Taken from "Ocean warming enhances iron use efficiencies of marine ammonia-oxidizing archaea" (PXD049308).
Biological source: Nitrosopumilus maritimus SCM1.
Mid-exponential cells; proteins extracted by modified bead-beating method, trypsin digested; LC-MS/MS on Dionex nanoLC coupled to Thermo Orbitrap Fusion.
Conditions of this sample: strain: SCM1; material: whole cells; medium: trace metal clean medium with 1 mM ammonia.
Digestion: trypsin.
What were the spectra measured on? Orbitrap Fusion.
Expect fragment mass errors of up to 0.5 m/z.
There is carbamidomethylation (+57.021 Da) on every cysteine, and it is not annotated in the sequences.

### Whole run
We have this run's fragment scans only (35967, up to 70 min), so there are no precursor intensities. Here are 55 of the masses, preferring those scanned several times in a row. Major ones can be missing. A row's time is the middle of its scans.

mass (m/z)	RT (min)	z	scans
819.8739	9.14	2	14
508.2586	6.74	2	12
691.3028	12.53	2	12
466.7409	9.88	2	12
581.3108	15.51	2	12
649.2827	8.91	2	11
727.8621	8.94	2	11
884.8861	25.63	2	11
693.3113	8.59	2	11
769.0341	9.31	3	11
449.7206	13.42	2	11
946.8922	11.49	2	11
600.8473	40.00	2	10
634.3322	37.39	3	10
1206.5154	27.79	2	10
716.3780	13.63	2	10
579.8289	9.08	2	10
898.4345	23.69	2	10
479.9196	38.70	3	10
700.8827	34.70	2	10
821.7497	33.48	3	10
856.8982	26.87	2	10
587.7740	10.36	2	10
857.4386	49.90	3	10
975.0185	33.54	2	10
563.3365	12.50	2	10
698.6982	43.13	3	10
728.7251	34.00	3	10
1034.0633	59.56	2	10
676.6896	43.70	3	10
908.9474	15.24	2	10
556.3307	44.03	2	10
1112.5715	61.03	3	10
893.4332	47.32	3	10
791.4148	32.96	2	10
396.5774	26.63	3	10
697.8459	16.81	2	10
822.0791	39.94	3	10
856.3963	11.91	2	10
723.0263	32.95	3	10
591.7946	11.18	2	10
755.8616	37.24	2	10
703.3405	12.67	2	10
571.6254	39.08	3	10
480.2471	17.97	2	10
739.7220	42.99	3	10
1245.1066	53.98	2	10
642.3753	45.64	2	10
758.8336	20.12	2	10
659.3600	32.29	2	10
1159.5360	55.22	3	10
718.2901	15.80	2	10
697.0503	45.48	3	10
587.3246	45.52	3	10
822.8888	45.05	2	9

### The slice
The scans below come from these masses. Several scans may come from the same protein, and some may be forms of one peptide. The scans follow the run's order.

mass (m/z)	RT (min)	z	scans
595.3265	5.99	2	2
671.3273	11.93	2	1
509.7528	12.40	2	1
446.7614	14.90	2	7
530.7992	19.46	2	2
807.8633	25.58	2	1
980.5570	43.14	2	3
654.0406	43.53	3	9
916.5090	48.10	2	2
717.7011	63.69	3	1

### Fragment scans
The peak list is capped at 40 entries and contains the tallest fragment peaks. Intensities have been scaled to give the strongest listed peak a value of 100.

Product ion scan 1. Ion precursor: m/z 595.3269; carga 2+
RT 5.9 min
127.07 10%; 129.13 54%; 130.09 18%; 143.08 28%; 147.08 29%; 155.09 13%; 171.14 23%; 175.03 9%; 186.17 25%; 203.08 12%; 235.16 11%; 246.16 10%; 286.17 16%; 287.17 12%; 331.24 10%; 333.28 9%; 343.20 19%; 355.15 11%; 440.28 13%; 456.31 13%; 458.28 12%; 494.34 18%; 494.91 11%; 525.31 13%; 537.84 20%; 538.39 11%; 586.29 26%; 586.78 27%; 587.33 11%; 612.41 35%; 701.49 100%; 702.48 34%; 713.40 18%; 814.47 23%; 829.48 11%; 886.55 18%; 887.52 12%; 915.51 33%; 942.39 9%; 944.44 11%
Best candidate: DSTGKPLSASVK (confidence 99%)
From: Transcription initiation factor IIB (tfb, A9A3F1)
Labelled peaks:
127.07 10% (n/a); 129.13 54% (y1-H2O); 130.09 18% (n/a); 143.08 28% (n/a); 147.08 29% (y1); 155.09 13% (n/a); 171.14 23% (n/a); 175.03 9% (a2); 186.17 25% (n/a); 203.08 12% (b2); 235.16 11% (n/a); 246.16 10% (y2); 286.17 16% (b3-H2O); 287.17 12% (n/a); 331.24 10% (n/a); 333.28 9% (y3); 343.20 19% (b4-H2O); 355.15 11% (n/a); 440.28 13% (n/a); 456.31 13% (n/a); 458.28 12% (n/a); 494.34 18% (y10++); 494.91 11% (n/a); 525.31 13% (n/a); 537.84 20% (y11++); 538.39 11% (n/a); 586.29 26% (n/a); 586.78 27% (n/a); 587.33 11% (n/a); 612.41 35% (n/a); 701.49 100% (y7); 702.48 34% (y7 isotope); 713.40 18% (n/a); 814.47 23% (n/a); 829.48 11% (y8); 886.55 18% (y9); 887.52 12% (y9 isotope); 915.51 33% (n/a); 942.39 9% (n/a); 944.44 11% (b10)

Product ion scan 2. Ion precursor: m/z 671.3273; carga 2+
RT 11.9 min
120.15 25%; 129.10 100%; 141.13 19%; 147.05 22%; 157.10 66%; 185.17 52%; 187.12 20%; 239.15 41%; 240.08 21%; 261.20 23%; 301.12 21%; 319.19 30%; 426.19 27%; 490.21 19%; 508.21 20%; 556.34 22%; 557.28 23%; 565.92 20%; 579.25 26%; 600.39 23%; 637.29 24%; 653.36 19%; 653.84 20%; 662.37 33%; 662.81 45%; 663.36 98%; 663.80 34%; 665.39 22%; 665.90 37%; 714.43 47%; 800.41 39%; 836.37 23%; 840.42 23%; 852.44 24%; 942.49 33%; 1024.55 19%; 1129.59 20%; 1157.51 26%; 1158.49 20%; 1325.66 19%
Best candidate: ALNDKYFGNKGD (confidence 90%)
From: Exosome complex component Rrp41 (rrp41, A9A5C9)
Labelled peaks:
120.15 25% (immonium F); 129.10 100% (n/a); 141.13 19% (n/a); 147.05 22% (n/a); 157.10 66% (a2); 185.17 52% (b2); 187.12 20% (n/a); 239.15 41% (n/a); 240.08 21% (n/a); 261.20 23% (n/a); 301.12 21% (y3-H2O); 319.19 30% (y3); 426.19 27% (n/a); 490.21 19% (y5); 508.21 20% (n/a); 556.34 22% (n/a); 557.28 23% (n/a); 565.92 20% (n/a); 579.25 26% (y10++); 600.39 23% (n/a); 637.29 24% (y6); 653.36 19% (n/a); 653.84 20% (n/a); 662.37 33% (n/a); 662.81 45% (precursor-H2O++); 663.36 98% (n/a); 663.80 34% (n/a); 665.39 22% (n/a); 665.90 37% (n/a); 714.43 47% (n/a); 800.41 39% (y7); 836.37 23% (n/a); 840.42 23% (n/a); 852.44 24% (b7); 942.49 33% (n/a); 1024.55 19% (n/a); 1129.59 20% (n/a); 1157.51 26% (y10); 1158.49 20% (y10 isotope); 1325.66 19% (n/a)

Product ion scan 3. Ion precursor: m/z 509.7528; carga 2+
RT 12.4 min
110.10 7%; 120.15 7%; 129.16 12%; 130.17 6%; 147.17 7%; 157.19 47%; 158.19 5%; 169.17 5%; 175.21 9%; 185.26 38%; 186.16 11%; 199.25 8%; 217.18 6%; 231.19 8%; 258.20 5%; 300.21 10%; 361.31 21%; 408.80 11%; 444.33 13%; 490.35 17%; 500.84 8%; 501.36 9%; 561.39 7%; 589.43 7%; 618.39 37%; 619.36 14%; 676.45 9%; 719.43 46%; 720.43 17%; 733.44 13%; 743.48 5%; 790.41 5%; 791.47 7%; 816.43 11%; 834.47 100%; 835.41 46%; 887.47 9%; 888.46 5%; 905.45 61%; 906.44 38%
Best candidate: IADTGAEWR (confidence 99%)
From: Transcription initiation factor IIB (tfb, A9A3F1)
Labelled peaks:
110.10 7% (n/a); 120.15 7% (n/a); 129.16 12% (n/a); 130.17 6% (n/a); 147.17 7% (n/a); 157.19 47% (a2); 158.19 5% (n/a); 169.17 5% (n/a); 175.21 9% (y1); 185.26 38% (b2); 186.16 11% (n/a); 199.25 8% (n/a); 217.18 6% (n/a); 231.19 8% (n/a); 258.20 5% (n/a); 300.21 10% (b3); 361.31 21% (y2); 408.80 11% (y7-H2O++); 444.33 13% (y8-H2O++); 490.35 17% (y3); 500.84 8% (precursor-H2O++); 501.36 9% (n/a); 561.39 7% (y4); 589.43 7% (n/a); 618.39 37% (y5); 619.36 14% (y5 isotope); 676.45 9% (n/a); 719.43 46% (y6); 720.43 17% (y6 isotope); 733.44 13% (n/a); 743.48 5% (n/a); 790.41 5% (n/a); 791.47 7% (n/a); 816.43 11% (y7-H2O or a8); 834.47 100% (y7); 835.41 46% (y7 isotope); 887.47 9% (y8-H2O); 888.46 5% (n/a); 905.45 61% (y8); 906.44 38% (y8 isotope)

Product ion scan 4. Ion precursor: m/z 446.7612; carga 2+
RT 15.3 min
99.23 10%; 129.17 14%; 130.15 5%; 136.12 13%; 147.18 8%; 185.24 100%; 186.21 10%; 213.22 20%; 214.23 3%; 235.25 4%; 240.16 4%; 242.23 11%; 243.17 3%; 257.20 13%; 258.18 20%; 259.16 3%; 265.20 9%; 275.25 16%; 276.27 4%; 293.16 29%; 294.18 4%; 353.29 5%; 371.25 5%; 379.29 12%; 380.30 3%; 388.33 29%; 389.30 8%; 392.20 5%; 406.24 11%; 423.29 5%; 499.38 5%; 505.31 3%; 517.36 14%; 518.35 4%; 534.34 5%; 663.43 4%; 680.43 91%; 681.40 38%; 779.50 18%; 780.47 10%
Best candidate: LVYELQK (confidence 99%)
From: Exosome complex component Rrp41 (rrp41, A9A5C9)
Labelled peaks:
99.23 10% (n/a); 129.17 14% (y1-H2O); 130.15 5% (n/a); 136.12 13% (immonium Y); 147.18 8% (y1); 185.24 100% (a2); 186.21 10% (n/a); 213.22 20% (b2); 214.23 3% (n/a); 235.25 4% (n/a); 240.16 4% (n/a); 242.23 11% (n/a); 243.17 3% (n/a); 257.20 13% (y2-H2O); 258.18 20% (y2-NH3); 259.16 3% (n/a); 265.20 9% (n/a); 275.25 16% (y2); 276.27 4% (n/a); 293.16 29% (n/a); 294.18 4% (n/a); 353.29 5% (n/a); 371.25 5% (y3-NH3); 379.29 12% (n/a); 380.30 3% (n/a); 388.33 29% (y3); 389.30 8% (y3 isotope); 392.20 5% (n/a); 406.24 11% (n/a); 423.29 5% (n/a); 499.38 5% (y4-H2O); 505.31 3% (b4); 517.36 14% (y4); 518.35 4% (y4 isotope); 534.34 5% (n/a); 663.43 4% (y5-NH3); 680.43 91% (y5); 681.40 38% (y5 isotope); 779.50 18% (y6); 780.47 10% (y6 isotope)

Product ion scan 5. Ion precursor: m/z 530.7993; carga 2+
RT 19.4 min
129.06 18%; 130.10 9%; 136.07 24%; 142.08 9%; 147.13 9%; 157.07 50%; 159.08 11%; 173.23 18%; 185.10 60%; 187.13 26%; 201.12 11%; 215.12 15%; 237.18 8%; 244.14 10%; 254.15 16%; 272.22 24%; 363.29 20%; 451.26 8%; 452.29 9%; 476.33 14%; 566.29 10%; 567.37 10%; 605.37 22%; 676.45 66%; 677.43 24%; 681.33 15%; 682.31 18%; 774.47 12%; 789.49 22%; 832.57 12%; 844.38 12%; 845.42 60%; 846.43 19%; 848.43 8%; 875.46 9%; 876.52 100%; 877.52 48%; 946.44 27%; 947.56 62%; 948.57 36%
Best candidate: IASIAELSEK (confidence 99%)
From: Transcription initiation factor IIB (tfb, A9A3F1)
Labelled peaks:
129.06 18% (y1-H2O); 130.10 9% (n/a); 136.07 24% (n/a); 142.08 9% (n/a); 147.13 9% (y1); 157.07 50% (a2); 159.08 11% (n/a); 173.23 18% (n/a); 185.10 60% (b2); 187.13 26% (n/a); 201.12 11% (n/a); 215.12 15% (n/a); 237.18 8% (n/a); 244.14 10% (a3); 254.15 16% (b3-H2O); 272.22 24% (b3); 363.29 20% (y3); 451.26 8% (n/a); 452.29 9% (n/a); 476.33 14% (y4); 566.29 10% (n/a); 567.37 10% (n/a); 605.37 22% (y5); 676.45 66% (y6); 677.43 24% (y6 isotope); 681.33 15% (n/a); 682.31 18% (n/a); 774.47 12% (n/a); 789.49 22% (y7); 832.57 12% (n/a); 844.38 12% (n/a); 845.42 60% (n/a); 846.43 19% (n/a); 848.43 8% (n/a); 875.46 9% (n/a); 876.52 100% (y8); 877.52 48% (y8 isotope); 946.44 27% (n/a); 947.56 62% (y9); 948.57 36% (y9 isotope)

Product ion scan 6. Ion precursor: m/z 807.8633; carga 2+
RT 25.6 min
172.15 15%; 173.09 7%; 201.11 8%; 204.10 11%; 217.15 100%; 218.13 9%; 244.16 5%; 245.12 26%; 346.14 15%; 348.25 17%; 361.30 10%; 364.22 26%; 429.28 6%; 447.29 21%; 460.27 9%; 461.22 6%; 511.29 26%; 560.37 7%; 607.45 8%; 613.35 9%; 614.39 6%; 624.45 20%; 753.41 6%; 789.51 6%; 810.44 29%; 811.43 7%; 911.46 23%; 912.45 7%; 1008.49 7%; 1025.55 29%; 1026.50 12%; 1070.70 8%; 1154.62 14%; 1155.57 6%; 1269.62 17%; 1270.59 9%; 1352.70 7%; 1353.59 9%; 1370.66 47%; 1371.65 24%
Best candidate: MITDENTGELFCGK (confidence 99%)
From: Transcription initiation factor IIB (tfb, A9A3F1)
Labelled peaks:
172.15 15% (n/a); 173.09 7% (n/a); 201.11 8% (n/a); 204.10 11% (y2); 217.15 100% (a2); 218.13 9% (n/a); 244.16 5% (n/a); 245.12 26% (b2); 346.14 15% (b3); 348.25 17% (n/a); 361.30 10% (n/a); 364.22 26% (y3); 429.28 6% (n/a); 447.29 21% (y8-H2O++); 460.27 9% (n/a); 461.22 6% (b4); 511.29 26% (y4); 560.37 7% (n/a); 607.45 8% (y5-NH3); 613.35 9% (n/a); 614.39 6% (n/a); 624.45 20% (y5); 753.41 6% (y6); 789.51 6% (n/a); 810.44 29% (y7); 811.43 7% (y7 isotope); 911.46 23% (y8); 912.45 7% (y8 isotope); 1008.49 7% (y9-NH3); 1025.55 29% (y9); 1026.50 12% (y9 isotope); 1070.70 8% (n/a); 1154.62 14% (y10); 1155.57 6% (y10 isotope); 1269.62 17% (y11); 1270.59 9% (y11 isotope); 1352.70 7% (y12-H2O); 1353.59 9% (y12-NH3); 1370.66 47% (y12); 1371.65 24% (y12 isotope)

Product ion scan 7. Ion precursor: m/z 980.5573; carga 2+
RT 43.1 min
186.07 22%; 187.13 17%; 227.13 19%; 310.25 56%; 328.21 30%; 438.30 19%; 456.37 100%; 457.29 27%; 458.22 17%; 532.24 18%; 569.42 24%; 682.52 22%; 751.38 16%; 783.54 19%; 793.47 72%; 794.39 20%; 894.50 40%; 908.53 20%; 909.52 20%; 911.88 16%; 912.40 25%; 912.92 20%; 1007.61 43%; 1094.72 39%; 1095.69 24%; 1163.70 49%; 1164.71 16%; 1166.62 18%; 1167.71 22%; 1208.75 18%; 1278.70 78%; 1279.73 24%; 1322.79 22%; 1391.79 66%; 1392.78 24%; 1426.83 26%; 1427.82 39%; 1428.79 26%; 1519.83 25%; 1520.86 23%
Best candidate: ITLLQLDGVLTPEEYKK (confidence 99%)
From: Exosome complex component Rrp41 (rrp41, A9A5C9)
Labelled peaks:
186.07 22% (n/a); 187.13 17% (n/a); 227.13 19% (n/a); 310.25 56% (b3-H2O); 328.21 30% (b3); 438.30 19% (y3); 456.37 100% (n/a); 457.29 27% (n/a); 458.22 17% (n/a); 532.24 18% (n/a); 569.42 24% (b5); 682.52 22% (b6); 751.38 16% (n/a); 783.54 19% (n/a); 793.47 72% (y6); 794.39 20% (y6 isotope); 894.50 40% (y7); 908.53 20% (n/a); 909.52 20% (n/a); 911.88 16% (n/a); 912.40 25% (n/a); 912.92 20% (n/a); 1007.61 43% (y8); 1094.72 39% (n/a); 1095.69 24% (n/a); 1163.70 49% (y10); 1164.71 16% (y10 isotope); 1166.62 18% (n/a); 1167.71 22% (b11); 1208.75 18% (n/a); 1278.70 78% (y11); 1279.73 24% (y11 isotope); 1322.79 22% (n/a); 1391.79 66% (y12); 1392.78 24% (y12 isotope); 1426.83 26% (n/a); 1427.82 39% (n/a); 1428.79 26% (n/a); 1519.83 25% (y13); 1520.86 23% (y13 isotope)

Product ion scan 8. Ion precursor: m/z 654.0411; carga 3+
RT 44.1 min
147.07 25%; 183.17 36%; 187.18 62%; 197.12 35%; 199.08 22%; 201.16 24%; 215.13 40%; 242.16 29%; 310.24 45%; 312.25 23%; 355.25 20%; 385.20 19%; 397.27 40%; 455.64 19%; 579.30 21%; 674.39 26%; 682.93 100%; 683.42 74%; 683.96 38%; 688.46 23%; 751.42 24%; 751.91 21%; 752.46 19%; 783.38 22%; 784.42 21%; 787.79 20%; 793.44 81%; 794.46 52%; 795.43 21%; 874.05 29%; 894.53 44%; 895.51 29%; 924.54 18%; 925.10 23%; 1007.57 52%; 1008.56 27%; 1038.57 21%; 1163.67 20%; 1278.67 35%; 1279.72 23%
The same neutral mass as scan 7, in a different charge state. The peaks in common include scan 7's y6, y7, y8, y10 and y11.
Best candidate: ITLLQLDGVLTPEEYKK (confidence 90%)
From: Exosome complex component Rrp41 (rrp41, A9A5C9)
Labelled peaks:
147.07 25% (y1); 183.17 36% (n/a); 187.18 62% (a2); 197.12 35% (b2-H2O); 199.08 22% (n/a); 201.16 24% (n/a); 215.13 40% (b2); 242.16 29% (n/a); 310.24 45% (b3-H2O); 312.25 23% (n/a); 355.25 20% (n/a); 385.20 19% (n/a); 397.27 40% (y6++); 455.64 19% (n/a); 579.30 21% (n/a); 674.39 26% (n/a); 682.93 100% (n/a); 683.42 74% (n/a); 683.96 38% (n/a); 688.46 23% (b13-H2O++); 751.42 24% (y13-H2O++); 751.91 21% (n/a); 752.46 19% (n/a); 783.38 22% (n/a); 784.42 21% (n/a); 787.79 20% (n/a); 793.44 81% (y6); 794.46 52% (y6 isotope); 795.43 21% (n/a); 874.05 29% (n/a); 894.53 44% (y7); 895.51 29% (y7 isotope); 924.54 18% (n/a); 925.10 23% (n/a); 1007.57 52% (y8); 1008.56 27% (y8 isotope); 1038.57 21% (n/a); 1163.67 20% (y10); 1278.67 35% (y11); 1279.72 23% (y11 isotope)

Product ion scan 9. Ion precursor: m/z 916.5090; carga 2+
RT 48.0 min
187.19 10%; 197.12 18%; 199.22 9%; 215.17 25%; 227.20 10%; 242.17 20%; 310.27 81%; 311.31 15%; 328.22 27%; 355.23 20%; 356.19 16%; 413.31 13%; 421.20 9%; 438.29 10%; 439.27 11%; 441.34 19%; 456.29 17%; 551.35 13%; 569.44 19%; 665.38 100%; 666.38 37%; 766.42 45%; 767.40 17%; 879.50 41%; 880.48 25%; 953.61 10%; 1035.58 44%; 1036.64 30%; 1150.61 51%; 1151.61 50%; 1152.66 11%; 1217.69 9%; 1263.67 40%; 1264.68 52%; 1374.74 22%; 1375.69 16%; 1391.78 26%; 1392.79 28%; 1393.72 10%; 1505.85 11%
Compared with scan 7, this peptide measures about 128.10 Da lighter. Shared peaks include that scan's b3 and b5. Moved by the same mass: that scan's y3 to 310.27 (y2 here), y6 to 665.38 (y5 here), y7 to 766.42 (y6 here), y8 to 879.50 (y7 here), y10 to 1035.58 (y9 here).
Best candidate: ITLLQLDGVLTPEEYK (confidence 99%)
From: Exosome complex component Rrp41 (rrp41, A9A5C9)
Labelled peaks:
187.19 10% (a2); 197.12 18% (b2-H2O); 199.22 9% (n/a); 215.17 25% (b2); 227.20 10% (n/a); 242.17 20% (n/a); 310.27 81% (y2); 311.31 15% (n/a); 328.22 27% (b3); 355.23 20% (n/a); 356.19 16% (n/a); 413.31 13% (a4); 421.20 9% (y3-H2O); 438.29 10% (n/a); 439.27 11% (y3); 441.34 19% (b4); 456.29 17% (n/a); 551.35 13% (b5-H2O); 569.44 19% (b5); 665.38 100% (y5); 666.38 37% (y5 isotope); 766.42 45% (y6); 767.40 17% (y6 isotope); 879.50 41% (y7); 880.48 25% (y7 isotope); 953.61 10% (b9); 1035.58 44% (y9); 1036.64 30% (y9 isotope); 1150.61 51% (y10); 1151.61 50% (n/a); 1152.66 11% (n/a); 1217.69 9% (n/a); 1263.67 40% (y11); 1264.68 52% (b12); 1374.74 22% (y12-NH3); 1375.69 16% (y12-NH3 isotope); 1391.78 26% (y12); 1392.79 28% (y12 isotope); 1393.72 10% (n/a); 1505.85 11% (b14-NH3)

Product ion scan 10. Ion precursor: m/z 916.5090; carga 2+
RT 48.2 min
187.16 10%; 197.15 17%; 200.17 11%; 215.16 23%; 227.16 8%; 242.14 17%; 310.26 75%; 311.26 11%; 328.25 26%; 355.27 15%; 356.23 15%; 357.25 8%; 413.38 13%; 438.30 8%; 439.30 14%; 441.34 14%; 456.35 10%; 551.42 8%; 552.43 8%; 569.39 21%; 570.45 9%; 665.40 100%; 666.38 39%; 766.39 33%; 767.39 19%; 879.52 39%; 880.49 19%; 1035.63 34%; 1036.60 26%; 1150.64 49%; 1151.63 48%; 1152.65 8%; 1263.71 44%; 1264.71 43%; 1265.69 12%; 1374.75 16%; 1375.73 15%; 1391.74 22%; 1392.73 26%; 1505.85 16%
Same precursor as scan 9 and at about the same time. Shared peaks include scan 9's y3, y5, y6, y7, y9, y10, y11 and y12.
Best candidate: ITLLQLDGVLTPEEYK (confidence 99%)
From: Exosome complex component Rrp41 (rrp41, A9A5C9)
Labelled peaks:
187.16 10% (a2); 197.15 17% (b2-H2O); 200.17 11% (n/a); 215.16 23% (b2); 227.16 8% (n/a); 242.14 17% (n/a); 310.26 75% (y2); 311.26 11% (n/a); 328.25 26% (b3); 355.27 15% (n/a); 356.23 15% (n/a); 357.25 8% (n/a); 413.38 13% (a4); 438.30 8% (n/a); 439.30 14% (y3); 441.34 14% (b4); 456.35 10% (n/a); 551.42 8% (b5-H2O); 552.43 8% (b5-NH3); 569.39 21% (b5); 570.45 9% (b5 isotope); 665.40 100% (y5); 666.38 39% (y5 isotope); 766.39 33% (y6); 767.39 19% (y6 isotope); 879.52 39% (y7); 880.49 19% (y7 isotope); 1035.63 34% (y9); 1036.60 26% (y9 isotope); 1150.64 49% (y10); 1151.63 48% (n/a); 1152.65 8% (n/a); 1263.71 44% (y11); 1264.71 43% (n/a); 1265.69 12% (n/a); 1374.75 16% (y12-NH3); 1375.73 15% (y12-NH3 isotope); 1391.74 22% (y12); 1392.73 26% (n/a); 1505.85 16% (b14-NH3)

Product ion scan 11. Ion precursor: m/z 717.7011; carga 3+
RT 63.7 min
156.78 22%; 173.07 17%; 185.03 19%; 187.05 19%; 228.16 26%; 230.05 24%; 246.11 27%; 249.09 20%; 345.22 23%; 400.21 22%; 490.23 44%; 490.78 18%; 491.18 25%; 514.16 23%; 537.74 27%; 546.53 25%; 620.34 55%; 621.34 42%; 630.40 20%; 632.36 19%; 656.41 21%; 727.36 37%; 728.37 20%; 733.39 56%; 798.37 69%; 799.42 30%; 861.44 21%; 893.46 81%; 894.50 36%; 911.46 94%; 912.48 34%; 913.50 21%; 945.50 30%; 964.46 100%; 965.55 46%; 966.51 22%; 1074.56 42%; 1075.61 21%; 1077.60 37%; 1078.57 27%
Best candidate: DPMGIAAAALYLACISTGEVK (confidence 99%)
From: Transcription initiation factor IIB (tfb, A9A3F1)
Labelled peaks:
156.78 22% (n/a); 173.07 17% (n/a); 185.03 19% (a2); 187.05 19% (n/a); 228.16 26% (y2-H2O); 230.05 24% (n/a); 246.11 27% (y2); 249.09 20% (n/a); 345.22 23% (n/a); 400.21 22% (n/a); 490.23 44% (n/a); 490.78 18% (n/a); 491.18 25% (n/a); 514.16 23% (b5); 537.74 27% (b11++); 546.53 25% (n/a); 620.34 55% (y6); 621.34 42% (n/a); 630.40 20% (n/a); 632.36 19% (n/a); 656.41 21% (b7); 727.36 37% (b8); 728.37 20% (b8 isotope); 733.39 56% (y7); 798.37 69% (b9); 799.42 30% (b9 isotope); 861.44 21% (n/a); 893.46 81% (y8); 894.50 36% (y8 isotope); 911.46 94% (b10); 912.48 34% (b10 isotope); 913.50 21% (n/a); 945.50 30% (n/a); 964.46 100% (y9); 965.55 46% (y9 isotope); 966.51 22% (n/a); 1074.56 42% (b11); 1075.61 21% (b11 isotope); 1077.60 37% (y10); 1078.57 27% (y10 isotope)

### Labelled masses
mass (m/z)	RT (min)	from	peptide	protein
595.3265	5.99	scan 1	DSTGKPLSASVK	tfb
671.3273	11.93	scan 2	ALNDKYFGNKGD	rrp41
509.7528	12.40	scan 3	IADTGAEWR	tfb
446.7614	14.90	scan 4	LVYELQK	rrp41
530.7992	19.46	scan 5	IASIAELSEK	tfb
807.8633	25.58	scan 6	MITDENTGELFCGK	tfb
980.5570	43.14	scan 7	ITLLQLDGVLTPEEYKK	rrp41
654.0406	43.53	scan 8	ITLLQLDGVLTPEEYKK	rrp41
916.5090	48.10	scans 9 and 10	ITLLQLDGVLTPEEYK	rrp41
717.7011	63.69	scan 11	DPMGIAAAALYLACISTGEVK	tfb

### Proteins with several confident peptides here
- Scans 1, 3, 5, 6 and 11: 5 peptides of Transcription initiation factor IIB (tfb, A9A3F1). These scans cover residues 32-45, 54-62, 97-108, 235-244 and 266-286 of its 315 residues.
- Scans 2, 4, 7, 8, 9 and 10: 4 peptides of Exosome complex component Rrp41 (rrp41, A9A5C9). These scans cover residues 198-214, 225-231 and 233-244 of its 244 residues.